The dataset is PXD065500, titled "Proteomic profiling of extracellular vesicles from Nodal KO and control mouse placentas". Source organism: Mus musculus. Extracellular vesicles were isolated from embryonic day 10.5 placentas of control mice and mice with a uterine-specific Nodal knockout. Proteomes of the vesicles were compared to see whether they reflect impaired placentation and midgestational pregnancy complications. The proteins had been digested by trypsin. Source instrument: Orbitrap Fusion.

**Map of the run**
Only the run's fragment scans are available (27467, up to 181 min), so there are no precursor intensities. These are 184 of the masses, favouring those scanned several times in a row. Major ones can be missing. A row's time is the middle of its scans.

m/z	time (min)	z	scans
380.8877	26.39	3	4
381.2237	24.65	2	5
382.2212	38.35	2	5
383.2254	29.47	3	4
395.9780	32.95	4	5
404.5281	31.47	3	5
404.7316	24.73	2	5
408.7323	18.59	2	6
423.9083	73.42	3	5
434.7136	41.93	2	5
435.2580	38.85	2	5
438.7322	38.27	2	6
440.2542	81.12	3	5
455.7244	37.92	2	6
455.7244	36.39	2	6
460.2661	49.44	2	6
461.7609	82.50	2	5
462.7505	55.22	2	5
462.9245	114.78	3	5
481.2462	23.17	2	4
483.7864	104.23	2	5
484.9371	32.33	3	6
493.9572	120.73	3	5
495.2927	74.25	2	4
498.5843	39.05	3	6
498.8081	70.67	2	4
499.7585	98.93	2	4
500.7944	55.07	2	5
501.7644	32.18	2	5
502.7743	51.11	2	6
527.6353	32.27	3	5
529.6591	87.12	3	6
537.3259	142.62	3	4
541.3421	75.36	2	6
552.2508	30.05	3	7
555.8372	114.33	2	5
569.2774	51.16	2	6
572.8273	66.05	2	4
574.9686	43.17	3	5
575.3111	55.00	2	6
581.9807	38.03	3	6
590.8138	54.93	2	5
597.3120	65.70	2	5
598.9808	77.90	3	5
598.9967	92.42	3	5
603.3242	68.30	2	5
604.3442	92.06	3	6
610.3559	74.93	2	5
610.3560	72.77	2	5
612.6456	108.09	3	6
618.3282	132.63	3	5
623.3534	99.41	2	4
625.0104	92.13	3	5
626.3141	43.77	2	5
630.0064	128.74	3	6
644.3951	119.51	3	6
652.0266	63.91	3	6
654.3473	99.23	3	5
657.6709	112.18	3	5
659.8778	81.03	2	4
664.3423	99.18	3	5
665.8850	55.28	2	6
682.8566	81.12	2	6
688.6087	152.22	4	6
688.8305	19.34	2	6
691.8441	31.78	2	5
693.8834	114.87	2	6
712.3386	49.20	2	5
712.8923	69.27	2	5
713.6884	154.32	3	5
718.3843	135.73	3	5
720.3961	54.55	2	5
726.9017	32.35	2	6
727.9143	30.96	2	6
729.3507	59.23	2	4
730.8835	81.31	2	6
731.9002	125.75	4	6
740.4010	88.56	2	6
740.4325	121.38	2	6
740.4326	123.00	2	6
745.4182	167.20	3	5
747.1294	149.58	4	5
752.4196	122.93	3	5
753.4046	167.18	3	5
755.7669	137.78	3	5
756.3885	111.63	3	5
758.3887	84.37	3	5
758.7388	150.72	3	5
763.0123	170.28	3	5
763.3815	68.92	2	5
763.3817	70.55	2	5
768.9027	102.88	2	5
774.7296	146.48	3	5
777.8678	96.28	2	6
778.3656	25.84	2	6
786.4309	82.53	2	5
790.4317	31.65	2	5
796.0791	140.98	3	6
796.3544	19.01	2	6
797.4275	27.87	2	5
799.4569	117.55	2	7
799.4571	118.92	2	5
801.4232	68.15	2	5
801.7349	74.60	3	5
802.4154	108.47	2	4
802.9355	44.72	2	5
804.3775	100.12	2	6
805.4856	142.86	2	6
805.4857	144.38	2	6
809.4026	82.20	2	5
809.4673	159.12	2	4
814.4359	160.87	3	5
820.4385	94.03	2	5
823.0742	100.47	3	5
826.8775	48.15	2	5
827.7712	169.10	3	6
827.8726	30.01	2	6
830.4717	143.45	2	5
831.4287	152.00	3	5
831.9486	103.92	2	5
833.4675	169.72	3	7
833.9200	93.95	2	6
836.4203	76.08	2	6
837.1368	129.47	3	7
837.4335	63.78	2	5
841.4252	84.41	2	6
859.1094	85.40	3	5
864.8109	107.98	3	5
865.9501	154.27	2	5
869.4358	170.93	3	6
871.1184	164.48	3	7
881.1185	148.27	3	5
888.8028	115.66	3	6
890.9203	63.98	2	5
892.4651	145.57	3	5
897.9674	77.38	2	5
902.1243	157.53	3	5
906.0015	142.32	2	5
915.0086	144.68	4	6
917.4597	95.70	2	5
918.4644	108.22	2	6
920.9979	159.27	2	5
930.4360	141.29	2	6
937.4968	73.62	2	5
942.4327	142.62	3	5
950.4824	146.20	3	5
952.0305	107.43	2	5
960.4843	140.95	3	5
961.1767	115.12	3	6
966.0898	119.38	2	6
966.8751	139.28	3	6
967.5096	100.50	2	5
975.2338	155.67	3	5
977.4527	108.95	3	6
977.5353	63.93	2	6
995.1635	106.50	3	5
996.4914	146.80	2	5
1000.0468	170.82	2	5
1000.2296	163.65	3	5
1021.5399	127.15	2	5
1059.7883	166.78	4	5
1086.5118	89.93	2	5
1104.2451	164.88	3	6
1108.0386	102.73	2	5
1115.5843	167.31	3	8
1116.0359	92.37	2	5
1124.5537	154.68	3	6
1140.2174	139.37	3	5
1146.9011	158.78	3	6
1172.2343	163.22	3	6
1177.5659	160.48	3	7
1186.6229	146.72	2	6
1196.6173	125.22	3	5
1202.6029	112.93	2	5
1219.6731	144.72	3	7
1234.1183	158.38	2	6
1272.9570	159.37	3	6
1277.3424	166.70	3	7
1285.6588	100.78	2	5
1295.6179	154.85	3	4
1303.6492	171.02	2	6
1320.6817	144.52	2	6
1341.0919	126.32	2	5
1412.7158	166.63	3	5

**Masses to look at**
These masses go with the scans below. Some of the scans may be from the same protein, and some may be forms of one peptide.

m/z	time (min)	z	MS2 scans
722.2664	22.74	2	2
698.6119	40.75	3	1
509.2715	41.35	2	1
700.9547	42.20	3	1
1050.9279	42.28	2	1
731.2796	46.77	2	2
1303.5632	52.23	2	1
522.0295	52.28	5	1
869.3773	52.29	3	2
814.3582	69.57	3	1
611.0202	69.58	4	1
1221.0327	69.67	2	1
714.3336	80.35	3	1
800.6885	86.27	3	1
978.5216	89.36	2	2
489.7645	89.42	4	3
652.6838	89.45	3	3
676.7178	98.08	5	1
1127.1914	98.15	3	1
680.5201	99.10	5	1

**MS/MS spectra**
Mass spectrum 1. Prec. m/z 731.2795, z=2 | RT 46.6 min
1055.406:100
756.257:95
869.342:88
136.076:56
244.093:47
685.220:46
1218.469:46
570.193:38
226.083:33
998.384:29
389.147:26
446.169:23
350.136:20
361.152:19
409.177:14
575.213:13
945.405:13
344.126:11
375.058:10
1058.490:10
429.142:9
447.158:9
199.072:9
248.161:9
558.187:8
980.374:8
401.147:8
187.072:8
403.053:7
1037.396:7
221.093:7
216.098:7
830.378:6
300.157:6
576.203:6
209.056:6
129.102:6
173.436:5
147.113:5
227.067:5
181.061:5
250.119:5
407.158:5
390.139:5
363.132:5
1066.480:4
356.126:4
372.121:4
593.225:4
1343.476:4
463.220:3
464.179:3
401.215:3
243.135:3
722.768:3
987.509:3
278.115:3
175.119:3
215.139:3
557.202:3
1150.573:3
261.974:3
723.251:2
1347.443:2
Peptide call: ENYGELADC[+58.0055]C[+58.0055]TK
Confidence: probable, 90%
Interpreted peaks: {"y(9)": 1055.406, "y(6)": 756.257, "y(7)": 869.342, "imm(Y)": 136.076, "b(2)": 244.093, "y(5)": 685.220, "y(10)": 1218.469, "y(4)": 570.193, "b(2)-H2O": 226.083, "y(8)": 998.384, "b(3)-H2O": 389.147, "b(4)-H2O": 446.169, "internal YGE": 350.136, "y(3)": 409.177, "b(5)-H2O": 575.213, "y(2)": 248.161, "y(8)-H2O": 980.374, "internal GE": 187.072, "y(9)-H2O": 1037.396, "internal YG": 221.093, "a(2)": 216.098, "internal GEL": 300.157, "y(1)-H2O": 129.102, "y(1)": 147.113, "b(2)-NH3": 227.067, "internal NY-CO": 250.119, "b(3)": 407.158, "b(5)": 593.225, "internal YGEL": 463.220, "b(4)": 464.179, "internal EL": 243.135, "prec-NH3^2+": 722.768, "internal NY": 278.115, "internal EL-CO": 215.139}

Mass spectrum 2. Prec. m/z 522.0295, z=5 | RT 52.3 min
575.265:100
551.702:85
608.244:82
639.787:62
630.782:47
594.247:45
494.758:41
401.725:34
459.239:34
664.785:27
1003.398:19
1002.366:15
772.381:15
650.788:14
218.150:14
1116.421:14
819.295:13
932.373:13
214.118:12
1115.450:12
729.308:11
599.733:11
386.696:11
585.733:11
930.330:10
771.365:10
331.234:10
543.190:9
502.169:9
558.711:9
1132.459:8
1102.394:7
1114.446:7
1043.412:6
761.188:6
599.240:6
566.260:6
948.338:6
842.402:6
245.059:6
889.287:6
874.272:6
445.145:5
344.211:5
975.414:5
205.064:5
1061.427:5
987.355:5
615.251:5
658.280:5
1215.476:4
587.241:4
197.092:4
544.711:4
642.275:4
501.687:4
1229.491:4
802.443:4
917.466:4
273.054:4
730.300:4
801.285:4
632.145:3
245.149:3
Peptide call: VNKEC[+58.0055]C[+58.0055]HGDLLEC[+58.0055]ADDRAELAK
Confidence: probable, 90%
Interpreted peaks: {"y(10)^2+": 575.265, "b(9)^2+": 551.702, "b(10)^2+": 608.244, "y(11)^2+": 639.787, "y(11)-H2O^2+": 630.782, "y(9)^2+": 494.758, "y(7)^2+": 401.725, "y(8)^2+": 459.239, "b(11)^2+": 664.785, "y(2)": 218.150, "b(2)": 214.118, "b(12)^2+": 729.308, "b(10)-NH3^2+": 599.733, "y(3)": 331.234, "b(9)-NH3^2+": 543.190, "b(9)": 1102.394, "b(10)-H2O^2+": 599.240, "y(10)-H2O^2+": 566.260, "y(6)^2+": 344.211, "b(5)-NH3": 615.251, "b(10)": 1215.476, "b(2)-NH3": 197.092, "y(7)": 802.443, "y(8)": 917.466}

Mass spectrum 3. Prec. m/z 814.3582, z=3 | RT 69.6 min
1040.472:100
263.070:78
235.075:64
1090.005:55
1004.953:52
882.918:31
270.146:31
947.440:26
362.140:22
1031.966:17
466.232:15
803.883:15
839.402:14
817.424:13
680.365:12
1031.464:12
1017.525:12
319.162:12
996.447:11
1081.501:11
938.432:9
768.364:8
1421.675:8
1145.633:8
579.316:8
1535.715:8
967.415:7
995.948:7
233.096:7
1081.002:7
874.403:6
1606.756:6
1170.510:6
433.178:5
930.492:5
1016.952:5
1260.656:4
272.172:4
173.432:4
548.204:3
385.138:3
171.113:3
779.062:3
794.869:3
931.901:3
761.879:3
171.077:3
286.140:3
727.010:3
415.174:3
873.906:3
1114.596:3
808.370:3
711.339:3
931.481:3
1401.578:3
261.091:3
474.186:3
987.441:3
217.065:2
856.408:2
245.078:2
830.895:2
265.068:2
Peptide call: TC[+58.0055]VADESAANC[+58.0055]DKSLHTLFGDK
Confidence: probable, 90%
Interpreted peaks: {"y(19)^2+": 1040.472, "b(2)": 263.070, "a(2)": 235.075, "y(20)^2+": 1090.005, "y(18)^2+": 1004.953, "y(16)^2+": 882.918, "y(17)^2+": 947.440, "b(3)": 362.140, "y(19)-NH3^2+": 1031.966, "y(4)": 466.232, "y(14)^2+": 803.883, "y(15)^2+": 839.402, "y(7)": 817.424, "y(6)": 680.365, "y(19)-H2O^2+": 1031.464, "y(3)": 319.162, "y(18)-NH3^2+": 996.447, "y(20)-H2O^2+ iso1": 1081.501, "y(17)-H2O^2+": 938.432, "y(13)^2+": 768.364, "y(12)": 1421.675, "y(10)": 1145.633, "y(5)": 579.316, "y(13)": 1535.715, "y(18)-H2O^2+": 995.948, "internal C[+58.0055]V-CO": 233.096, "y(20)-H2O^2+": 1081.002, "y(16)-NH3^2+": 874.403, "y(14)": 1606.756, "y(21)^2+": 1170.510, "b(4)": 433.178, "y(11)": 1260.656, "b(5)": 548.204, "internal VA": 171.113, "internal VAD": 286.140, "y(20)^3+": 727.010, "y(16)-H2O^2+": 873.906, "y(12)^2+": 711.339, "internal C[+58.0055]V": 261.091, "internal DE": 245.078, "y(15)-NH3^2+": 830.895}

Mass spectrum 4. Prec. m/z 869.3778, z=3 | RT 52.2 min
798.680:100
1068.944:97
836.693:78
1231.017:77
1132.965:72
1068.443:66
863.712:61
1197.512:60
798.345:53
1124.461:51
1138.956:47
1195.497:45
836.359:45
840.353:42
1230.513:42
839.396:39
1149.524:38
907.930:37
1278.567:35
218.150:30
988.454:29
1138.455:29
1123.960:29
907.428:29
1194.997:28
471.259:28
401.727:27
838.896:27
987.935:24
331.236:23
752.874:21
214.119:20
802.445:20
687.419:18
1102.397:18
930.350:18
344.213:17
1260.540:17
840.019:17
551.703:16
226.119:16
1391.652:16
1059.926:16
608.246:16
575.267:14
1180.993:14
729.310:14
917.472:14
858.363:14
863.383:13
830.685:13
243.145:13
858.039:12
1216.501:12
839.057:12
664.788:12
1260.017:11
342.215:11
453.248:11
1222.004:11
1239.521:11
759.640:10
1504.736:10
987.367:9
Same neutral mass as scan 2, at another charge and at about the same time. Recurring here: scan 2's b(12)^2+, y(2), y(3), y(6)^2+, y(7), y(7)^2+, y(8) and y(10)^2+.
Peptide call: VNKEC[+58.0055]C[+58.0055]HGDLLEC[+58.0055]ADDRAELAK
Confidence: probable, 90%
Interpreted peaks: {"y(20)^3+ iso1": 798.680, "y(18)^2+ iso1": 1068.944, "y(21)^3+ iso1": 836.693, "b(21)^2+ iso1": 1231.017, "y(19)^2+": 1132.965, "y(18)^2+": 1068.443, "prec-NH3^3+": 863.712, "y(20)^3+": 798.345, "y(19)-NH3^2+": 1124.461, "b(19)^2+ iso1": 1138.956, "b(20)^2+ iso1": 1195.497, "y(21)^3+": 836.359, "b(21)^2+": 1230.513, "y(15)^2+ iso1": 839.396, "y(10)": 1149.524, "y(16)^2+ iso1": 907.930, "y(11)": 1278.567, "y(2)": 218.150, "y(17)^2+ iso1": 988.454, "b(19)^2+": 1138.455, "y(19)-H2O^2+": 1123.960, "y(16)^2+": 907.428, "b(20)^2+": 1194.997, "b(4)": 471.259, "y(7)^2+": 401.727, "y(15)^2+": 838.896, "y(17)^2+": 987.935, "y(3)": 331.236, "y(13)^2+": 752.874, "b(2)": 214.119, "y(7)": 802.445, "y(6)": 687.419, "b(9)": 1102.397, "b(7)": 930.350, "y(6)^2+": 344.213, "b(9)^2+": 551.703, "y(12)": 1391.652, "y(18)-NH3^2+": 1059.926, "b(10)^2+": 608.246, "y(10)^2+": 575.267, "b(12)^2+": 729.310, "y(8)": 917.472, "prec-H2O^3+": 863.383, "internal NK": 243.145, "b(11)^2+": 664.788, "b(3)": 342.215, "b(4)-H2O": 453.248, "b(21)-NH3^2+": 1222.004, "y(13)": 1504.736, "b(8)": 987.367}

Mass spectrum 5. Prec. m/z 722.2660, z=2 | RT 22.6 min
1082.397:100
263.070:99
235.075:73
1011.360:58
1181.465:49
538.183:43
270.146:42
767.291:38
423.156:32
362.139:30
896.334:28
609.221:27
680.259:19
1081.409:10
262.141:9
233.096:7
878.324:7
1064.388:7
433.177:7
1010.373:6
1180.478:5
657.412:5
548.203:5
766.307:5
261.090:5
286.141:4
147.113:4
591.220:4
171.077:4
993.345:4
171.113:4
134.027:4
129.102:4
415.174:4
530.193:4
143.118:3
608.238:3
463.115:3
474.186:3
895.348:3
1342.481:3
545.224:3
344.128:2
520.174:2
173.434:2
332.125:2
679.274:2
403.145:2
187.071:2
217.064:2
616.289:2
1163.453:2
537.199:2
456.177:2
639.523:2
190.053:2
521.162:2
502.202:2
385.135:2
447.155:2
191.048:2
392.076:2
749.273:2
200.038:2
Compared with scan 3, the neutral mass is about 997.54 Da lighter. The peaks in common include scan 3's b(2), b(3), b(4) and b(5). Shifted by that mass: that scan's y(13) to 538.183 (y(4) here), y(14) to 609.221 (y(5) here).
Peptide call: TC[+58.0055]VADESAAN[+0.9840]C[+58.0055]DK
Confidence: probable, 90%
Interpreted peaks: {"y(10)": 1082.397, "b(2)": 263.070, "a(2)": 235.075, "y(9)": 1011.360, "y(11)": 1181.465, "y(4)": 538.183, "y(7)": 767.291, "y(3)": 423.156, "b(3)": 362.139, "y(8)": 896.334, "y(5)": 609.221, "y(6)": 680.259, "y(2)": 262.141, "internal C[+58.0055]V-CO": 233.096, "y(8)-H2O": 878.324, "y(10)-H2O": 1064.388, "b(4)": 433.177, "b(5)": 548.203, "internal C[+58.0055]V": 261.090, "internal VAD": 286.141, "y(1)": 147.113, "y(9)-H2O": 993.345, "internal VA": 171.113, "y(1)-H2O": 129.102, "b(5)-H2O": 530.193, "internal VA-CO": 143.118, "internal AN[+0.9840]C[+58.0055]D": 463.115, "y(12)": 1342.481, "b(3)-H2O": 344.128, "y(4)-H2O": 520.174, "internal C[+58.0055]VA": 332.125, "internal ADES": 403.145, "internal AD": 187.071, "y(11)-H2O": 1163.453, "y(4)-NH3": 521.162, "internal C[+58.0055]VAD": 447.155, "internal N[+0.9840]C[+58.0055]D": 392.076, "y(7)-H2O": 749.273}

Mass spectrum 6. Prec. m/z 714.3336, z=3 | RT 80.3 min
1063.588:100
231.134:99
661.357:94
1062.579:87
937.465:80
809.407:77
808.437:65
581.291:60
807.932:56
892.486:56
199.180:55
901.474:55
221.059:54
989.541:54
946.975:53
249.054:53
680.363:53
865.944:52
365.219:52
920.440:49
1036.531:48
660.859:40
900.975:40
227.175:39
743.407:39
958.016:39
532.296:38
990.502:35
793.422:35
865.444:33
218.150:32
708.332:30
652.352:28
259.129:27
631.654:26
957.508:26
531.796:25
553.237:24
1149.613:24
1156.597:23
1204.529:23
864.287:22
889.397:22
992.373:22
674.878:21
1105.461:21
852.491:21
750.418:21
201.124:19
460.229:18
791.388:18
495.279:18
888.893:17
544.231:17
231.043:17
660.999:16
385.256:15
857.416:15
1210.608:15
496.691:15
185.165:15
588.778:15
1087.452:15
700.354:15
Peptide call: C[+58.0055]SYDEHAKLVQEVTDFAK
Confidence: probable, 90%
Interpreted peaks: {"y(8)": 937.465, "y(7)": 809.407, "y(14)^2+ iso1": 808.437, "y(5)": 581.291, "y(14)^2+": 807.932, "a(2)": 221.059, "y(16)^2+": 946.975, "b(2)": 249.054, "y(6)": 680.363, "y(15)^2+ iso1": 865.944, "y(3)": 365.219, "y(8)-NH3": 920.440, "y(9)": 1036.531, "y(13)^2+": 743.407, "y(17)^2+": 990.502, "y(15)^2+": 865.444, "y(2)": 218.150, "prec-H2O^3+": 708.332, "y(16)^3+": 631.654, "b(9)^2+": 553.237, "y(10)": 1149.613, "b(10)": 1204.529, "b(7)": 864.287, "b(15)^2+ iso1": 889.397, "b(8)": 992.373, "y(12)^2+": 674.878, "b(9)": 1105.461, "y(2)-NH3": 201.124, "y(8)-H2O^2+": 460.229, "y(7)-H2O": 791.388, "b(15)^2+": 888.893, "b(9)-H2O^2+": 544.231, "b(2)-H2O": 231.043, "b(8)^2+": 496.691, "b(9)-H2O": 1087.452}

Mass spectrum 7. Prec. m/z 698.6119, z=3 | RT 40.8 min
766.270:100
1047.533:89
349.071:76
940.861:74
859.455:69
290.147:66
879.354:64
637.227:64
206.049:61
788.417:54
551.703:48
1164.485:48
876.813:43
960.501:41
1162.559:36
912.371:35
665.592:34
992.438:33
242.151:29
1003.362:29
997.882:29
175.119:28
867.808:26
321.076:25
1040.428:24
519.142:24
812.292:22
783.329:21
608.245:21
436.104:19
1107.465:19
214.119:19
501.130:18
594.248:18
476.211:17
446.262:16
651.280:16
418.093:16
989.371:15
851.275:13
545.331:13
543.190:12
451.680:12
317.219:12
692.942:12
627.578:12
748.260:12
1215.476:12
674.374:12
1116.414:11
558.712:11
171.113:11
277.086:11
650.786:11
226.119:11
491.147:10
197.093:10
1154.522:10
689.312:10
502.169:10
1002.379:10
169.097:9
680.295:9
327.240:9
Compared with scan 2, this peptide measures about 512.30 Da lighter. Shared peaks include scan 2's b(2), b(9)^2+, b(10) and b(10)^2+. Moved by the same mass: that scan's y(7) to 290.147 (y(2) here).
Peptide call: VNKEC[+58.0055]C[+58.0055]HGDLLEC[+58.0055]ADDR
Confidence: probable, 90%
Interpreted peaks: {"y(6)": 766.270, "y(15)^2+": 940.861, "y(2)": 290.147, "y(7)": 879.354, "y(5)": 637.227, "b(9)^2+": 551.703, "y(10)": 1164.485, "y(14)^2+": 876.813, "y(16)^3+": 665.592, "y(8)": 992.438, "y(16)^2+": 997.882, "y(1)": 175.119, "y(14)-H2O^2+": 867.808, "y(13)^2+": 812.292, "b(10)^2+": 608.245, "y(9)": 1107.465, "b(2)": 214.119, "y(4)": 476.211, "y(11)^2+": 651.280, "y(16)-NH3^2+": 989.371, "b(9)-NH3^2+": 543.190, "prec-NH3^3+": 692.942, "y(15)^3+": 627.578, "y(6)-H2O": 748.260, "b(10)": 1215.476, "b(2)-NH3": 197.093}

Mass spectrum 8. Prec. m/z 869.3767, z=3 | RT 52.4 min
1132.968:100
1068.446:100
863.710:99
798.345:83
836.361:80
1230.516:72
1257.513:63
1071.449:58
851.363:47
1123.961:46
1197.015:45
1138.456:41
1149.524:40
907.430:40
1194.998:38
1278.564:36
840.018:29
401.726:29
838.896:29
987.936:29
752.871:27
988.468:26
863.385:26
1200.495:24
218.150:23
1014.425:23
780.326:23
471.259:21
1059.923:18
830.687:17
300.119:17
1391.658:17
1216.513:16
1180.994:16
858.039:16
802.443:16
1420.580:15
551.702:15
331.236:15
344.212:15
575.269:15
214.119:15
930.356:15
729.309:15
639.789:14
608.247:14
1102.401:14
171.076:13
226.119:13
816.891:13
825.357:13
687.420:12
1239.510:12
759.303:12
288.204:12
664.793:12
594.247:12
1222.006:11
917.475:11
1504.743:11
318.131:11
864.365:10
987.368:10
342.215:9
The same neutral mass as scan 2, in a different charge state and at about the same time. The peaks in common include that scan's y(2), y(3), y(6)^2+, y(7), y(7)^2+, y(8), y(10)^2+ and y(11)^2+.
Peptide call: VNKEC[+58.0055]C[+58.0055]HGDLLEC[+58.0055]ADDRAELAK
Confidence: probable, 90%
Interpreted peaks: {"y(19)^2+": 1132.968, "y(18)^2+": 1068.446, "prec-NH3^3+": 863.710, "y(20)^3+": 798.345, "y(21)^3+": 836.361, "b(21)^2+": 1230.516, "y(19)-H2O^2+": 1123.961, "y(20)^2+": 1197.015, "b(19)^2+": 1138.456, "y(10)": 1149.524, "y(16)^2+": 907.430, "b(20)^2+": 1194.998, "y(11)": 1278.564, "y(7)^2+": 401.726, "y(15)^2+": 838.896, "y(17)^2+": 987.936, "y(13)^2+": 752.871, "prec-H2O^3+": 863.385, "y(2)": 218.150, "b(4)": 471.259, "y(18)-NH3^2+": 1059.923, "y(12)": 1391.658, "y(7)": 802.443, "b(9)^2+": 551.702, "y(3)": 331.236, "y(6)^2+": 344.212, "y(10)^2+": 575.269, "b(2)": 214.119, "b(7)": 930.356, "b(12)^2+": 729.309, "y(11)^2+": 639.789, "b(10)^2+": 608.247, "b(9)": 1102.401, "y(6)": 687.420, "b(11)^2+": 664.793, "b(21)-NH3^2+": 1222.006, "y(8)": 917.475, "y(13)": 1504.743, "b(8)": 987.368, "b(3)": 342.215}

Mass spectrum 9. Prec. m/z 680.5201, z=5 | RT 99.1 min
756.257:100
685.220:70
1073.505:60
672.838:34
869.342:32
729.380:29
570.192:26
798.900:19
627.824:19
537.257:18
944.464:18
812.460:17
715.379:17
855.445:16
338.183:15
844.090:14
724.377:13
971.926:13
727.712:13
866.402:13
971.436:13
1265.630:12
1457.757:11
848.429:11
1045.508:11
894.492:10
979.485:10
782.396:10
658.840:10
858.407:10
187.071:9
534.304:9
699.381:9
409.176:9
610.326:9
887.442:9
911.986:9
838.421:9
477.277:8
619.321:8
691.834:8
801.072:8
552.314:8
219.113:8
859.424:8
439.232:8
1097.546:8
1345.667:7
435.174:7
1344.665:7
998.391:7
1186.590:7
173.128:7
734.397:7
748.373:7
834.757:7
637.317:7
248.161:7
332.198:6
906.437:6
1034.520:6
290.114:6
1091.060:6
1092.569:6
Compared with scan 1, the neutral mass is about 1937.02 Da heavier. The peaks in common include that scan's y(2), y(3), y(4), y(5), y(6), y(7) and y(8).
Peptide call: SLHTLFGDKLC[+58.0055]AIPNLRENYGELADC[+58.0055]C[+58.0055]TK
Confidence: probable, 90%
Interpreted peaks: {"y(6)": 756.257, "y(5)": 685.220, "b(12)^2+": 672.838, "y(7)": 869.342, "b(13)^2+": 729.380, "y(4)": 570.192, "b(3)": 338.183, "b(22)^3+": 844.090, "internal PNLREN": 724.377, "b(19)^3+": 727.712, "b(22)^2+": 1265.630, "b(13)": 1457.757, "internal GE": 187.071, "b(5)-H2O": 534.304, "b(6)": 699.381, "y(3)": 409.176, "internal PNLRE": 610.326, "b(21)^3+": 801.072, "b(5)": 552.314, "b(4)": 439.232, "b(12) iso1": 1345.667, "y(7)^2+": 435.174, "b(12)": 1344.665, "y(8)": 998.391, "a(2)": 173.128, "b(11)^2+": 637.317, "y(2)": 248.161, "b(19)^2+": 1091.060}

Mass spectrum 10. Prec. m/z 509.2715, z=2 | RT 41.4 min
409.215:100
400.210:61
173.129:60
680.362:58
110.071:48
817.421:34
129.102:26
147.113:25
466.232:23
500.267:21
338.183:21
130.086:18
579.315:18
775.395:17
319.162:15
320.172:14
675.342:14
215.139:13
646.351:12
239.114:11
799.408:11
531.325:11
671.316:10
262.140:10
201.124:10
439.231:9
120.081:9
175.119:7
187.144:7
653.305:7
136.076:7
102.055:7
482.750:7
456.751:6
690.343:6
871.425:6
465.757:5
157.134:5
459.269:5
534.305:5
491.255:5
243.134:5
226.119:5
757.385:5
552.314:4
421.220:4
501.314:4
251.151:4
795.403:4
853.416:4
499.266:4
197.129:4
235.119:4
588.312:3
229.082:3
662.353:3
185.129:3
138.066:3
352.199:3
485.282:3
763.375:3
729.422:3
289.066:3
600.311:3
Compared with scan 3, this peptide measures about 1423.52 Da lighter. The peaks in common include scan 3's y(3), y(4), y(5), y(6) and y(7).
Peptide call: SLHTLFGDK
Confidence: confident, 99%
Interpreted peaks: {"y(7)^2+": 409.215, "y(7)-H2O^2+": 400.210, "a(2)": 173.129, "y(6)": 680.362, "imm(H)": 110.071, "y(7)": 817.421, "y(1)-H2O": 129.102, "y(1)": 147.113, "y(4)": 466.232, "prec-H2O^2+": 500.267, "b(3)": 338.183, "y(1)-NH3": 130.086, "y(5)": 579.315, "y(3)": 319.162, "b(3)-H2O": 320.172, "internal TL": 215.139, "internal HT": 239.114, "y(7)-H2O": 799.408, "y(2)": 262.140, "b(2)": 201.124, "b(4)": 439.231, "imm(F)": 120.081, "internal TL-CO": 187.144, "y(8)-H2O^2+": 456.751, "b(8)": 871.425, "y(8)^2+": 465.757, "b(5)-H2O": 534.305, "b(5)": 552.314, "b(4)-H2O": 421.220, "internal LH": 251.151, "b(8)-H2O": 853.416, "internal HTLF": 499.266, "internal TL-H2O": 197.129, "y(6)-H2O": 662.353, "internal LHT": 352.199}

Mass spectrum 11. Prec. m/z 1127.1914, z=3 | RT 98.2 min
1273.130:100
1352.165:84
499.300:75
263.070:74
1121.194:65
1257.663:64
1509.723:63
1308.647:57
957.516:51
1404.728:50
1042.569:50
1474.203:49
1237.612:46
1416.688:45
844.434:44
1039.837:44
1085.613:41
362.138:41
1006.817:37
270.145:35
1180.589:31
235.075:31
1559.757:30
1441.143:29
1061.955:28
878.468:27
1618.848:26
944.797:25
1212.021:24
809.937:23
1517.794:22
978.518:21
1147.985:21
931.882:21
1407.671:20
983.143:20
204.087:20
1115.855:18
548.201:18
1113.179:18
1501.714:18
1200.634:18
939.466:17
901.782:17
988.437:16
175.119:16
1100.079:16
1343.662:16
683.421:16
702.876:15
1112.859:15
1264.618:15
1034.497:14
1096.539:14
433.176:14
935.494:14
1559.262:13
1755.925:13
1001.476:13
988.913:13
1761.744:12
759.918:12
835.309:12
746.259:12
Compared with scan 3, this peptide measures about 938.50 Da heavier. Recurring here: scan 3's b(2), b(3), b(4) and b(5). Shifted by that mass: that scan's y(3) to 1257.663 (y(11) here), y(4) to 1404.728 (y(12) here), y(5) to 1517.794 (y(13) here), y(6) to 1618.848 (y(14) here), y(7) to 1755.925 (y(15) here).
Peptide call: TC[+58.0055]VADESAANC[+58.0055]DKSLHTLFGDKLC[+58.0055]AIPNLR
Confidence: probable, 90%
Interpreted peaks: {"y(22)^2+": 1273.130, "y(24)^2+": 1352.165, "y(4)": 499.300, "b(2)": 263.070, "prec-H2O^3+": 1121.194, "y(11)": 1257.663, "y(27)^2+": 1509.723, "y(23)^2+": 1308.647, "y(8)": 957.516, "y(12)": 1404.728, "y(18)^2+": 1042.569, "y(26)^2+": 1474.203, "y(21)^2+": 1237.612, "y(25)^2+": 1416.688, "y(7)": 844.434, "y(28)^3+": 1039.837, "y(9)": 1085.613, "b(3)": 362.138, "y(27)^3+": 1006.817, "y(20)^2+": 1180.589, "a(2)": 235.075, "y(28)^2+ iso1": 1559.757, "b(26)^2+": 1441.143, "b(19)^2+": 1061.955, "y(15)^2+": 878.468, "y(14)": 1618.848, "b(22)^2+": 1212.021, "y(14)^2+": 809.937, "y(13)": 1517.794, "y(17)^2+": 978.518, "b(21)^2+": 1147.985, "b(17)^2+": 931.882, "y(25)-H2O^2+": 1407.671, "b(5)": 548.201, "y(10)": 1200.634, "b(18)^2+": 988.437, "y(1)": 175.119, "y(19)^2+": 1100.079, "y(24)-NH3^2+": 1343.662, "y(6)": 683.421, "y(12)^2+": 702.876, "y(22)-NH3^2+": 1264.618, "b(4)": 433.176, "y(28)^2+": 1559.262, "y(15)": 1755.925, "b(8)": 835.309, "b(7)-H2O": 746.259}

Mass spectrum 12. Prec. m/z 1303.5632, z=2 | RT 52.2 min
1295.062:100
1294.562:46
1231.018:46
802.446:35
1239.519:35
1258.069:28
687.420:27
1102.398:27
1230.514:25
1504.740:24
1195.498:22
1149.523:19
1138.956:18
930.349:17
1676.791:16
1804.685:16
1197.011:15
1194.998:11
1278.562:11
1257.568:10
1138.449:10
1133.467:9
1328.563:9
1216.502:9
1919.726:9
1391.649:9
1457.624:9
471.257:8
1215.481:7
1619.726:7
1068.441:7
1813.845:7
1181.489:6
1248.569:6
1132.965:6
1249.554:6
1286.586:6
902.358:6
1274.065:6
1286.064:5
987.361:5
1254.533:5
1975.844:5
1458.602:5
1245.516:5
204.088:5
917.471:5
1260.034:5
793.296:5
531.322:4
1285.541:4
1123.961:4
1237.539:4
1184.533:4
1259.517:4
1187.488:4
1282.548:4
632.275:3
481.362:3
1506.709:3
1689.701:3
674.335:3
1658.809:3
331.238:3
Same neutral mass as scan 4, at another charge and at about the same time. Recurring here: that scan's y(7), y(8), y(10), y(11), y(12), y(13), y(18)^2+ and y(19)^2+.
Peptide call: VNKEC[+58.0055]C[+58.0055]HGDLLEC[+58.0055]ADDRAELAK
Confidence: probable, 90%
Interpreted peaks: {"prec-NH3^2+": 1295.062, "prec-H2O^2+": 1294.562, "b(21)^2+ iso1": 1231.018, "y(7)": 802.446, "y(6)": 687.420, "b(9)": 1102.398, "b(21)^2+": 1230.514, "y(13)": 1504.740, "b(20)^2+ iso1": 1195.498, "y(10)": 1149.523, "b(19)^2+ iso1": 1138.956, "b(7)": 930.349, "y(15)": 1676.791, "b(15)": 1804.685, "y(20)^2+": 1197.011, "b(20)^2+": 1194.998, "y(11)": 1278.562, "b(19)^2+": 1138.449, "y(19)^2+ iso1": 1133.467, "b(11)": 1328.563, "b(10) iso1": 1216.502, "b(16)": 1919.726, "y(12)": 1391.649, "b(12)": 1457.624, "b(4)": 471.257, "b(10)": 1215.481, "y(18)^2+": 1068.441, "y(16)": 1813.845, "y(19)^2+": 1132.965, "a(7)": 902.358, "b(8)": 987.361, "y(21)-NH3^2+": 1245.516, "y(8)": 917.471, "b(6)": 793.296, "y(5)": 531.322, "y(19)-H2O^2+": 1123.961, "a(10)": 1187.488, "b(5)": 632.275, "y(3)": 331.238}

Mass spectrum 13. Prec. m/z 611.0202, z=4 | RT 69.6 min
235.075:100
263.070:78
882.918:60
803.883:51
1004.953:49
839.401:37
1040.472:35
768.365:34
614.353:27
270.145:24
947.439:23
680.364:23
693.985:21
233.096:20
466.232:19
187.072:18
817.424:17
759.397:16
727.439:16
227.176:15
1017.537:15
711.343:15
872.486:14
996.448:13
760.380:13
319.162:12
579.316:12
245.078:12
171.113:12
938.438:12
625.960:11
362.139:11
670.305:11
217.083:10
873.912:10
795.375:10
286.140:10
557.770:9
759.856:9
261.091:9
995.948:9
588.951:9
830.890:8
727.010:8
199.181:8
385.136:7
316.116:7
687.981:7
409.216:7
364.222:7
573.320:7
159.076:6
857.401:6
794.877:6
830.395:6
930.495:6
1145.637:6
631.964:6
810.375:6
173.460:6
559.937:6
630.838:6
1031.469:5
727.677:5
Same neutral mass as scan 3, in a different charge state and at about the same time. Shared peaks include scan 3's y(13)^2+, y(14)^2+, y(15)^2+, y(16)^2+, y(17)^2+, y(18)^2+, y(19)^2+ and y(20)^3+.
Peptide call: TC[+58.0055]VADESAANC[+58.0055]DKSLHTLFGDK
Confidence: probable, 90%
Interpreted peaks: {"a(2)": 235.075, "b(2)": 263.070, "y(16)^2+": 882.918, "y(14)^2+": 803.883, "y(18)^2+": 1004.953, "y(15)^2+": 839.401, "y(19)^2+": 1040.472, "y(13)^2+": 768.365, "y(17)^2+": 947.439, "y(6)": 680.364, "y(19)^3+": 693.985, "internal C[+58.0055]V-CO": 233.096, "y(4)": 466.232, "internal AD": 187.072, "y(7)": 817.424, "y(9)": 1017.537, "y(12)^2+": 711.343, "y(18)-NH3^2+": 996.448, "y(3)": 319.162, "y(5)": 579.316, "internal DE": 245.078, "internal VA": 171.113, "y(17)-H2O^2+": 938.438, "b(3)": 362.139, "y(18)^3+": 670.305, "internal ES": 217.083, "y(16)-H2O^2+": 873.912, "y(14)-NH3^2+": 795.375, "internal VAD": 286.140, "y(13)-NH3^2+": 759.856, "internal C[+58.0055]V": 261.091, "y(18)-H2O^2+": 995.948, "y(16)^3+": 588.951, "y(15)-NH3^2+": 830.890, "y(20)^3+": 727.010, "internal ADE": 316.116, "y(7)^2+": 409.216, "y(10)^2+": 573.320, "internal SA": 159.076, "y(14)-H2O^2+": 794.877, "y(15)-H2O^2+": 830.395, "y(10)": 1145.637, "y(17)^3+": 631.964, "y(15)^3+": 559.937, "y(11)^2+": 630.838, "y(19)-H2O^2+": 1031.469}

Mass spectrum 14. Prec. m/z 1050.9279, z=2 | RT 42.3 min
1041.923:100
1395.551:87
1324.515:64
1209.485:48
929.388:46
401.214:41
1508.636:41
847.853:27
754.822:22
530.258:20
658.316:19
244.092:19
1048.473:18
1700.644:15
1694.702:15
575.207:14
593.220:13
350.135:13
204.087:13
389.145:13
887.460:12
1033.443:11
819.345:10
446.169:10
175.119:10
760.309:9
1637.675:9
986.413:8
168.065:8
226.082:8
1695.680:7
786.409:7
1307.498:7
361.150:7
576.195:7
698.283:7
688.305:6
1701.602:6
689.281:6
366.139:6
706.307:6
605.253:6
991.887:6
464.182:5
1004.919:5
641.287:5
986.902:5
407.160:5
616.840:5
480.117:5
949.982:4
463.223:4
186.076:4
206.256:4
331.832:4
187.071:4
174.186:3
Against scan 1, this peptide measures about 639.30 Da heavier. Recurring here: scan 1's b(2), b(3), b(4) and b(5). Shifted by that mass: scan 1's y(1) to 786.409 (y(6) here), y(2) to 887.460 (y(7) here), y(3) to 1048.473 (y(8) here), y(4) to 1209.485 (y(9) here), y(5) to 1324.515 (y(10) here).
Peptide call: ENYGELADC[+58.0055]C[+58.0055]TKQEPER
Confidence: probable, 90%
Interpreted peaks: {"prec-H2O^2+": 1041.923, "y(11)": 1395.551, "y(10)": 1324.515, "y(9)": 1209.485, "y(15)^2+": 929.388, "y(3)": 401.214, "y(12)": 1508.636, "y(14)^2+": 847.853, "y(12)^2+": 754.822, "y(4)": 530.258, "y(5)": 658.316, "b(2)": 244.092, "y(8)": 1048.473, "b(14)": 1700.644, "y(14)": 1694.702, "b(5)-H2O": 575.207, "b(5)": 593.220, "internal YGE": 350.135, "b(3)-H2O": 389.145, "y(7)": 887.460, "y(13)^2+": 819.345, "b(4)-H2O": 446.169, "y(1)": 175.119, "b(7)-NH3": 760.309, "y(13)": 1637.675, "y(16)^2+": 986.413, "b(2)-H2O": 226.082, "y(14) iso1": 1695.680, "y(6)": 786.409, "y(10)-NH3": 1307.498, "b(5)-NH3": 576.195, "y(11)^2+": 698.283, "b(6)-NH3": 689.281, "b(6)": 706.307, "y(9)^2+": 605.253, "b(4)": 464.182, "y(5)-NH3": 641.287, "y(16)^2+ iso1": 986.902, "b(3)": 407.160, "internal YGEL": 463.223, "internal GE": 187.071}

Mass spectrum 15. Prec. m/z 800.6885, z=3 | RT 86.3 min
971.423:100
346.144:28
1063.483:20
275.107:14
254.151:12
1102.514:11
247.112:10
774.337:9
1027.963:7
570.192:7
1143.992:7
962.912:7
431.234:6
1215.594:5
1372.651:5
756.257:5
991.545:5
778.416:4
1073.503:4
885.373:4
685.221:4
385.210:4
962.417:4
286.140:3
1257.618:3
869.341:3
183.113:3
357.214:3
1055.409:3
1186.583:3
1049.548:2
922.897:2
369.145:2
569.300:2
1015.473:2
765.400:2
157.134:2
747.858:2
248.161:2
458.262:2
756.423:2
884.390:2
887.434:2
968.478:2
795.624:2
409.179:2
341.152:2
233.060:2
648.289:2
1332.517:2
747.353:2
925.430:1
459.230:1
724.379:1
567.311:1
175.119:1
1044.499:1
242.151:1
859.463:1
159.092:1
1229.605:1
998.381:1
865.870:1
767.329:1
Against scan 1, the neutral mass is about 938.50 Da heavier. Recurring here: that scan's y(2), y(3), y(4), y(5), y(6), y(7), y(8) and y(9).
Peptide call: LC[+58.0055]AIPNLRENYGELADC[+58.0055]C[+58.0055]TK
Confidence: probable, 90%
Interpreted peaks: {"y(16)^2+": 971.423, "b(3)": 346.144, "y(18)^2+": 1063.483, "b(2)": 275.107, "a(2)": 247.112, "y(17)^2+": 1027.963, "y(4)": 570.192, "y(19)^2+": 1143.992, "y(16)-NH3^2+": 962.912, "a(4)": 431.234, "y(6)": 756.257, "y(5)": 685.221, "y(16)-H2O^2+": 962.417, "y(7)": 869.341, "y(9)": 1055.409, "y(15)^2+": 922.897, "b(7)-H2O": 765.400, "y(2)": 248.161, "y(3)": 409.179, "internal C[+58.0055]A": 233.060, "y(11)": 1332.517, "b(4)": 459.230, "internal PNLREN": 724.379, "y(8)": 998.381, "y(14)^2+": 865.870}

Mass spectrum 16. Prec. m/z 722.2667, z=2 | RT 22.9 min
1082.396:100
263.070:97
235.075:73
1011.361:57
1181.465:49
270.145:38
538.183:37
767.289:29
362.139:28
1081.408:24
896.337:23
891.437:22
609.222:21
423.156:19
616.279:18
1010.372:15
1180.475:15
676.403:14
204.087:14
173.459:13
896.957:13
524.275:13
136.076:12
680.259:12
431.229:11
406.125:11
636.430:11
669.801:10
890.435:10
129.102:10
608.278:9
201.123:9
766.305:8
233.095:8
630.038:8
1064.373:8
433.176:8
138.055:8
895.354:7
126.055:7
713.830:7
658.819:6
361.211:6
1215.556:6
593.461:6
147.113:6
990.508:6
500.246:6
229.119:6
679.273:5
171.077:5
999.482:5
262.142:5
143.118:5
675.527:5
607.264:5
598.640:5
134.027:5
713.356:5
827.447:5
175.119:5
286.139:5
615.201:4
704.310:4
Same precursor as scan 5 and at about the same time. The peaks in common include scan 5's y(4), y(5), y(6), y(7), y(8), y(9), y(10) and y(11).
Peptide call: TC[+58.0055]VADESAAN[+0.9840]C[+58.0055]DK
Confidence: probable, 90%
Interpreted peaks: {"y(10)": 1082.396, "b(2)": 263.070, "a(2)": 235.075, "y(9)": 1011.361, "y(11)": 1181.465, "y(4)": 538.183, "y(7)": 767.289, "b(3)": 362.139, "y(8)": 896.337, "y(5)": 609.222, "y(3)": 423.156, "y(6)": 680.259, "y(3)-NH3": 406.125, "y(1)-H2O": 129.102, "b(4)": 433.176, "y(1)": 147.113, "y(2)": 262.142, "internal VAD": 286.139}

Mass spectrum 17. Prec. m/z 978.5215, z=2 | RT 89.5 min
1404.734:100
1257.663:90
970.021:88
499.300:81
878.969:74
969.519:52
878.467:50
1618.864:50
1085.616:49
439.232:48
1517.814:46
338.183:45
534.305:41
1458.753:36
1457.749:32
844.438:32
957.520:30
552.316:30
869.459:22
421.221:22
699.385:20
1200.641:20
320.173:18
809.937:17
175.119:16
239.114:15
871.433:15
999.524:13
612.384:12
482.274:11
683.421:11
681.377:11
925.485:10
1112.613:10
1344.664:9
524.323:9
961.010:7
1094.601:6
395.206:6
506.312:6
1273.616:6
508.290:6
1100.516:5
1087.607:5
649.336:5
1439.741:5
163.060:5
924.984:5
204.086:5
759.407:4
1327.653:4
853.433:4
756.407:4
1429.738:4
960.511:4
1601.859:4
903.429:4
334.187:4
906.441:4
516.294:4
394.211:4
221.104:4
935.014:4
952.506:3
Compared with scan 11, this peptide measures about 1423.52 Da lighter. Recurring here: that scan's y(9), y(10), y(11), y(12), y(13), y(14), y(14)^2+ and y(15)^2+.
Peptide call: SLHTLFGDKLC[+58.0055]AIPNLR
Confidence: probable, 90%
Interpreted peaks: {"y(12)": 1404.734, "y(11)": 1257.663, "prec-H2O^2+ iso1": 970.021, "y(4)": 499.300, "y(15)^2+ iso1": 878.969, "prec-H2O^2+": 969.519, "y(15)^2+": 878.467, "y(14)": 1618.864, "y(9)": 1085.616, "b(4)": 439.232, "y(13)": 1517.814, "b(3)": 338.183, "b(5)-H2O": 534.305, "b(13) iso1": 1458.753, "b(13)": 1457.749, "y(7)": 844.438, "y(8)": 957.520, "b(5)": 552.316, "y(15)-H2O^2+": 869.459, "b(4)-H2O": 421.221, "b(6)": 699.385, "y(10)": 1200.641, "b(3)-H2O": 320.173, "y(14)^2+": 809.937, "y(1)": 175.119, "internal HT": 239.114, "b(8)": 871.433, "b(9)": 999.524, "y(5)": 612.384, "y(4)-NH3": 482.274, "y(6)": 683.421, "b(6)-H2O": 681.377, "b(10)": 1112.613, "b(12)": 1344.664, "a(5)": 524.323, "b(10)-H2O": 1094.601, "b(11)": 1273.616, "b(13)-H2O": 1439.741, "y(13)^2+": 759.407, "b(7)": 756.407, "a(13)": 1429.738, "internal HT-H2O": 221.104, "y(16)^2+": 935.014}

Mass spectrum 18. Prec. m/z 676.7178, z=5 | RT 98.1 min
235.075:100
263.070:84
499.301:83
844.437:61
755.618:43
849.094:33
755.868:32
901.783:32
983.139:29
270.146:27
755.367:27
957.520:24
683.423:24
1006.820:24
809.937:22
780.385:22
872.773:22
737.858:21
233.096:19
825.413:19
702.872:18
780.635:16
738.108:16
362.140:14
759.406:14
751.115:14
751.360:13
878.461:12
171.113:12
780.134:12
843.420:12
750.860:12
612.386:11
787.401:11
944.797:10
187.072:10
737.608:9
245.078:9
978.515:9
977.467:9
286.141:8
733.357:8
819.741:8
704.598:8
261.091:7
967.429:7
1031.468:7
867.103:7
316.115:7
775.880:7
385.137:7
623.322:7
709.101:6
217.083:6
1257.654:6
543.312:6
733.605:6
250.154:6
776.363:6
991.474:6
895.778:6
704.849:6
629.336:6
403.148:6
Same neutral mass as scan 11, in a different charge state and at about the same time. Shared peaks include that scan's y(4), y(6), y(7), y(8), y(12)^2+, y(14)^2+, y(15)^2+ and y(27)^3+.
Peptide call: TC[+58.0055]VADESAANC[+58.0055]DKSLHTLFGDKLC[+58.0055]AIPNLR
Confidence: probable, 90%
Interpreted peaks: {"a(2)": 235.075, "b(2)": 263.070, "y(4)": 499.301, "y(7)": 844.437, "y(22)^3+": 849.094, "y(24)^3+": 901.783, "y(26)^3+": 983.139, "y(8)": 957.520, "y(6)": 683.423, "y(27)^3+": 1006.820, "y(14)^2+": 809.937, "y(23)^3+": 872.773, "internal C[+58.0055]V-CO": 233.096, "y(21)^3+": 825.413, "y(12)^2+": 702.872, "b(3)": 362.140, "y(13)^2+": 759.406, "y(15)^2+": 878.461, "internal VA": 171.113, "y(5)": 612.386, "y(20)^3+": 787.401, "y(25)^3+": 944.797, "internal AD": 187.072, "internal DE": 245.078, "internal VAD": 286.141, "internal C[+58.0055]V": 261.091, "b(28)^3+": 1031.468, "internal ADE": 316.115, "internal ES": 217.083, "y(9)^2+": 543.312, "y(4)^2+": 250.154, "y(11)^2+": 629.336, "internal ADES": 403.148}

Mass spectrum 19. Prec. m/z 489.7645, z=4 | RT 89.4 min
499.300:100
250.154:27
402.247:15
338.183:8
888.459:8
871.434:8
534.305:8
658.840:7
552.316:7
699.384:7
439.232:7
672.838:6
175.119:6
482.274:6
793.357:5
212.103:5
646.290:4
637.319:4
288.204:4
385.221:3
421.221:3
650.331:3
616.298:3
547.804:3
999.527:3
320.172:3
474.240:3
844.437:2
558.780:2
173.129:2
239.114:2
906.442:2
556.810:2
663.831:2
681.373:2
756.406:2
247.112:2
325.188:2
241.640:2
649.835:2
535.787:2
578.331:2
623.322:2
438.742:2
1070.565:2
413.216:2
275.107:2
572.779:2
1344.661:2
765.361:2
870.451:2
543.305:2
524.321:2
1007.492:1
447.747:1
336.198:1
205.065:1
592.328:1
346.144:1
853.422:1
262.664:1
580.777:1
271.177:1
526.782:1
Same neutral mass as scan 17, at another charge and at about the same time. Shared peaks include that scan's b(6), b(7), b(8), b(9), b(12), y(1), y(4) and y(7).
Peptide call: SLHTLFGDKLC[+58.0055]AIPNLR
Confidence: probable, 90%
Interpreted peaks: {"y(4)": 499.300, "y(4)^2+": 250.154, "y(3)": 402.247, "b(3)": 338.183, "b(8)": 871.434, "b(5)-H2O": 534.305, "b(5)": 552.316, "b(6)": 699.384, "b(4)": 439.232, "b(12)^2+": 672.838, "y(1)": 175.119, "y(4)-NH3": 482.274, "internal PN": 212.103, "b(11)^2+": 637.319, "y(2)": 288.204, "y(3)-NH3": 385.221, "b(4)-H2O": 421.221, "b(10)-H2O^2+": 547.804, "b(9)": 999.527, "b(3)-H2O": 320.172, "internal KLC[+58.0055]A": 474.240, "y(7)": 844.437, "a(2)": 173.129, "internal HT": 239.114, "b(10)^2+": 556.810, "b(12)-H2O^2+": 663.831, "b(6)-H2O": 681.373, "b(7)": 756.406, "internal LC[+58.0055]-CO": 247.112, "internal IPN": 325.188, "y(4)-NH3^2+": 241.640, "internal LC[+58.0055]": 275.107, "b(12)": 1344.661, "a(5)": 524.321, "internal LC[+58.0055]A": 346.144, "b(8)-H2O": 853.422, "y(2)-NH3": 271.177}

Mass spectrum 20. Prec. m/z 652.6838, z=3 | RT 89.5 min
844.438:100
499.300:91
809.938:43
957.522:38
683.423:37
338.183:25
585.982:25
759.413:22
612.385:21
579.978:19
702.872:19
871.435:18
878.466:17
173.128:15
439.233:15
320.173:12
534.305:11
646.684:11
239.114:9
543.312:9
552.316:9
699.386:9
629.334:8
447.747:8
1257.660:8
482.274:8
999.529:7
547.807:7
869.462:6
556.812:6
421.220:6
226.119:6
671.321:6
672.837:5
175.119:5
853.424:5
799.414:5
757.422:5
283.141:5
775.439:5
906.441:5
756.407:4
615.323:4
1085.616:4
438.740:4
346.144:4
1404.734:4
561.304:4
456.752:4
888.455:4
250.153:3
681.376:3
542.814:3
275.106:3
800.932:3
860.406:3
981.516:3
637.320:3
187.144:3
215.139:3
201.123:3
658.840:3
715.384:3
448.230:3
The same neutral mass as scan 19, at another charge and at about the same time. Recurring here: that scan's b(9), b(10)^2+, b(11)^2+, b(12)^2+, y(1), y(4), y(4)^2+ and y(7).
Peptide call: SLHTLFGDKLC[+58.0055]AIPNLR
Confidence: probable, 90%
Interpreted peaks: {"y(7)": 844.438, "y(4)": 499.300, "y(14)^2+": 809.938, "y(8)": 957.522, "y(6)": 683.423, "b(3)": 338.183, "y(15)^3+": 585.982, "y(13)^2+": 759.413, "y(5)": 612.385, "y(12)^2+": 702.872, "b(8)": 871.435, "y(15)^2+": 878.466, "a(2)": 173.128, "b(4)": 439.233, "b(3)-H2O": 320.173, "b(5)-H2O": 534.305, "prec-H2O^3+": 646.684, "internal HT": 239.114, "y(9)^2+": 543.312, "b(5)": 552.316, "b(6)": 699.386, "y(11)^2+": 629.334, "y(11)": 1257.660, "y(4)-NH3": 482.274, "b(9)": 999.529, "b(10)-H2O^2+": 547.807, "y(15)-H2O^2+": 869.462, "b(10)^2+": 556.812, "b(4)-H2O": 421.220, "b(12)^2+": 672.837, "y(1)": 175.119, "b(8)-H2O": 853.424, "b(7)": 756.407, "y(9)": 1085.616, "internal LC[+58.0055]A": 346.144, "y(12)": 1404.734, "y(4)^2+": 250.153, "b(6)-H2O": 681.376, "internal LC[+58.0055]": 275.106, "y(14)-H2O^2+": 800.932, "b(9)-H2O": 981.516, "b(11)^2+": 637.320, "internal TL-CO": 187.144, "internal TL": 215.139, "b(2)": 201.123}

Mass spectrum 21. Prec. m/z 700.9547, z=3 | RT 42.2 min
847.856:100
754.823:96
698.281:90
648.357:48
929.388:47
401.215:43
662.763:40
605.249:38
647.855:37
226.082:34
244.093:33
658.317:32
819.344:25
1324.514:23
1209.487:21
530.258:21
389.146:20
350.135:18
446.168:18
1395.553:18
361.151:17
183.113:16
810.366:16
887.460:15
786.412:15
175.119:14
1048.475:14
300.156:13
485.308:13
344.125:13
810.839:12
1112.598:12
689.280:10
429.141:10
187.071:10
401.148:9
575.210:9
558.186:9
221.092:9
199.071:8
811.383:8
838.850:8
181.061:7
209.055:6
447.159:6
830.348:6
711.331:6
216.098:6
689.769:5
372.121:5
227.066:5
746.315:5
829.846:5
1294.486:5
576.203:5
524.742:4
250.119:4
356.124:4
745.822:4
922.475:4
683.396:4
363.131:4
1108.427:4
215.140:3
Same neutral mass as scan 14, at another charge and at about the same time. Shared peaks include scan 14's y(9)^2+, y(10), y(11), y(11)^2+, y(12)^2+, y(13)^2+, y(14)^2+ and y(15)^2+.
Peptide call: ENYGELADC[+58.0055]C[+58.0055]TKQEPER
Confidence: probable, 90%
Interpreted peaks: {"y(14)^2+": 847.856, "y(12)^2+": 754.823, "y(11)^2+": 698.281, "y(15)^2+": 929.388, "y(3)": 401.215, "y(10)^2+": 662.763, "y(9)^2+": 605.249, "b(2)-H2O": 226.082, "b(2)": 244.093, "y(5)": 658.317, "y(13)^2+": 819.344, "y(10)": 1324.514, "y(9)": 1209.487, "y(4)": 530.258, "b(3)-H2O": 389.146, "internal YGE": 350.135, "b(4)-H2O": 446.168, "y(11)": 1395.553, "y(7)": 887.460, "y(6)": 786.412, "y(1)": 175.119, "y(8)": 1048.475, "internal GEL": 300.156, "b(6)-NH3": 689.280, "internal GE": 187.071, "b(5)-H2O": 575.210, "internal YG": 221.092, "y(14)-H2O^2+": 838.850, "a(2)": 216.098, "y(11)-NH3^2+": 689.769, "b(2)-NH3": 227.066, "y(12)-NH3^2+": 746.315, "y(8)^2+": 524.742, "y(12)-H2O^2+": 745.822}

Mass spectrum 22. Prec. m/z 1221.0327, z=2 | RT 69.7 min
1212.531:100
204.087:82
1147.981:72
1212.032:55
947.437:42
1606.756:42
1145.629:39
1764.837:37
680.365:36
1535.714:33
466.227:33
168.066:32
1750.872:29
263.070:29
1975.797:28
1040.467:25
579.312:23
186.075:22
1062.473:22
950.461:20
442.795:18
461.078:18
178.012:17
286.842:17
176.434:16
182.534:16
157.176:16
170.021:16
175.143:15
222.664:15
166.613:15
Same neutral mass as scan 13, at another charge and at about the same time. Recurring here: scan 13's b(2), y(4), y(5), y(6), y(10), y(17)^2+ and y(19)^2+.
Peptide call: TC[+58.0055]VADESAANC[+58.0055]DKSLHTLFGDK
Confidence: probable, 90%
Interpreted peaks: {"prec-NH3^2+": 1212.531, "b(21)^2+": 1147.981, "prec-H2O^2+": 1212.032, "y(17)^2+": 947.437, "y(14)": 1606.756, "y(10)": 1145.629, "y(16)": 1764.837, "y(6)": 680.365, "y(13)": 1535.714, "y(4)": 466.227, "b(2)": 263.070, "y(19)^2+": 1040.467, "y(5)": 579.312}

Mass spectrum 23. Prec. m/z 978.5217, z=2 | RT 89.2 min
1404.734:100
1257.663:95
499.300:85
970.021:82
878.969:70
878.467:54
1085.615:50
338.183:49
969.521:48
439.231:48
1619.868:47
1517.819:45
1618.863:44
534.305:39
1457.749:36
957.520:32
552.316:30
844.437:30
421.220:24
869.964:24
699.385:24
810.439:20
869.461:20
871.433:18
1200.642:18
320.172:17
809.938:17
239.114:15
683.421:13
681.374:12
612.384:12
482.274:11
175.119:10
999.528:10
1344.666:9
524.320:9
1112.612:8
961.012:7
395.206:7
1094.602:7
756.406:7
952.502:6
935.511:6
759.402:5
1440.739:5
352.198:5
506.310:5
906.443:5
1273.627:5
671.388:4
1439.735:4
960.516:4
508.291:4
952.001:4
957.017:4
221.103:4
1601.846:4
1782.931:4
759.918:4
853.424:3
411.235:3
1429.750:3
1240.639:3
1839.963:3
The same neutral mass as scan 19, in a different charge state and at about the same time. Recurring here: scan 19's b(6), b(7), b(8), b(9), b(12), y(1), y(4) and y(7).
Peptide call: SLHTLFGDKLC[+58.0055]AIPNLR
Confidence: probable, 90%
Interpreted peaks: {"y(12)": 1404.734, "y(11)": 1257.663, "y(4)": 499.300, "prec-H2O^2+ iso1": 970.021, "y(15)^2+ iso1": 878.969, "y(15)^2+": 878.467, "y(9)": 1085.615, "b(3)": 338.183, "prec-H2O^2+": 969.521, "b(4)": 439.231, "y(14) iso1": 1619.868, "y(13)": 1517.819, "y(14)": 1618.863, "b(5)-H2O": 534.305, "b(13)": 1457.749, "y(8)": 957.520, "b(5)": 552.316, "y(7)": 844.437, "b(4)-H2O": 421.220, "y(15)-H2O^2+ iso1": 869.964, "b(6)": 699.385, "y(14)^2+ iso1": 810.439, "y(15)-H2O^2+": 869.461, "b(8)": 871.433, "y(10)": 1200.642, "b(3)-H2O": 320.172, "y(14)^2+": 809.938, "internal HT": 239.114, "y(6)": 683.421, "b(6)-H2O": 681.374, "y(5)": 612.384, "y(4)-NH3": 482.274, "y(1)": 175.119, "b(9)": 999.528, "b(12)": 1344.666, "a(5)": 524.320, "b(10)": 1112.612, "b(10)-H2O": 1094.602, "b(7)": 756.406, "b(13)-H2O iso1": 1440.739, "internal LHT": 352.198, "b(11)": 1273.627, "a(6)": 671.388, "b(13)-H2O": 1439.735, "internal HT-H2O": 221.103, "y(14)-NH3": 1601.846, "b(8)-H2O": 853.424, "a(4)": 411.235, "a(13)": 1429.750, "y(11)-NH3": 1240.639}

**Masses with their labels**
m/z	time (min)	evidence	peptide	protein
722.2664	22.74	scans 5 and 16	TC[+58.0055]VADESAAN[+0.9840]C[+58.0055]DK	Alb
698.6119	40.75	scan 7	VNKEC[+58.0055]C[+58.0055]HGDLLEC[+58.0055]ADDR	Alb
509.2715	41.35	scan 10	SLHTLFGDK	Alb
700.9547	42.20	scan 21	ENYGELADC[+58.0055]C[+58.0055]TKQEPER	Alb
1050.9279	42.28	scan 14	ENYGELADC[+58.0055]C[+58.0055]TKQEPER	Alb
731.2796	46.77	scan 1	ENYGELADC[+58.0055]C[+58.0055]TK	Alb
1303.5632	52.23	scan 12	VNKEC[+58.0055]C[+58.0055]HGDLLEC[+58.0055]ADDRAELAK	Alb
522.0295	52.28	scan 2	VNKEC[+58.0055]C[+58.0055]HGDLLEC[+58.0055]ADDRAELAK	Alb
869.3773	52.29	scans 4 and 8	VNKEC[+58.0055]C[+58.0055]HGDLLEC[+58.0055]ADDRAELAK	Alb
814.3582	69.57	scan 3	TC[+58.0055]VADESAANC[+58.0055]DKSLHTLFGDK	Alb
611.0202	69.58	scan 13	TC[+58.0055]VADESAANC[+58.0055]DKSLHTLFGDK	Alb
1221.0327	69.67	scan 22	TC[+58.0055]VADESAANC[+58.0055]DKSLHTLFGDK	Alb
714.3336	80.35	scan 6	C[+58.0055]SYDEHAKLVQEVTDFAK	Alb
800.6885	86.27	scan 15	LC[+58.0055]AIPNLRENYGELADC[+58.0055]C[+58.0055]TK	Alb
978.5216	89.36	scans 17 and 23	SLHTLFGDKLC[+58.0055]AIPNLR	Alb
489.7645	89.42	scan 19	SLHTLFGDKLC[+58.0055]AIPNLR	Alb
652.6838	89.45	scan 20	SLHTLFGDKLC[+58.0055]AIPNLR	Alb
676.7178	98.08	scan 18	TC[+58.0055]VADESAANC[+58.0055]DKSLHTLFGDKLC[+58.0055]AIPNLR	Alb
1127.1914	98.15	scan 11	TC[+58.0055]VADESAANC[+58.0055]DKSLHTLFGDKLC[+58.0055]AIPNLR	Alb
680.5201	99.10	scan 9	SLHTLFGDKLC[+58.0055]AIPNLRENYGELADC[+58.0055]C[+58.0055]TK	Alb

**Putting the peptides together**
- Scans 1, 2, 3, 4, 5, 6, 7, 8, 9, 10, 11, 12, 13, 14, 15, 16, 17, 18, 19, 20, 21, 22 and 23: 12 peptides of Albumin (Alb, P07724). These scans cover residues 58-122 and 265-286 of its 608 residues.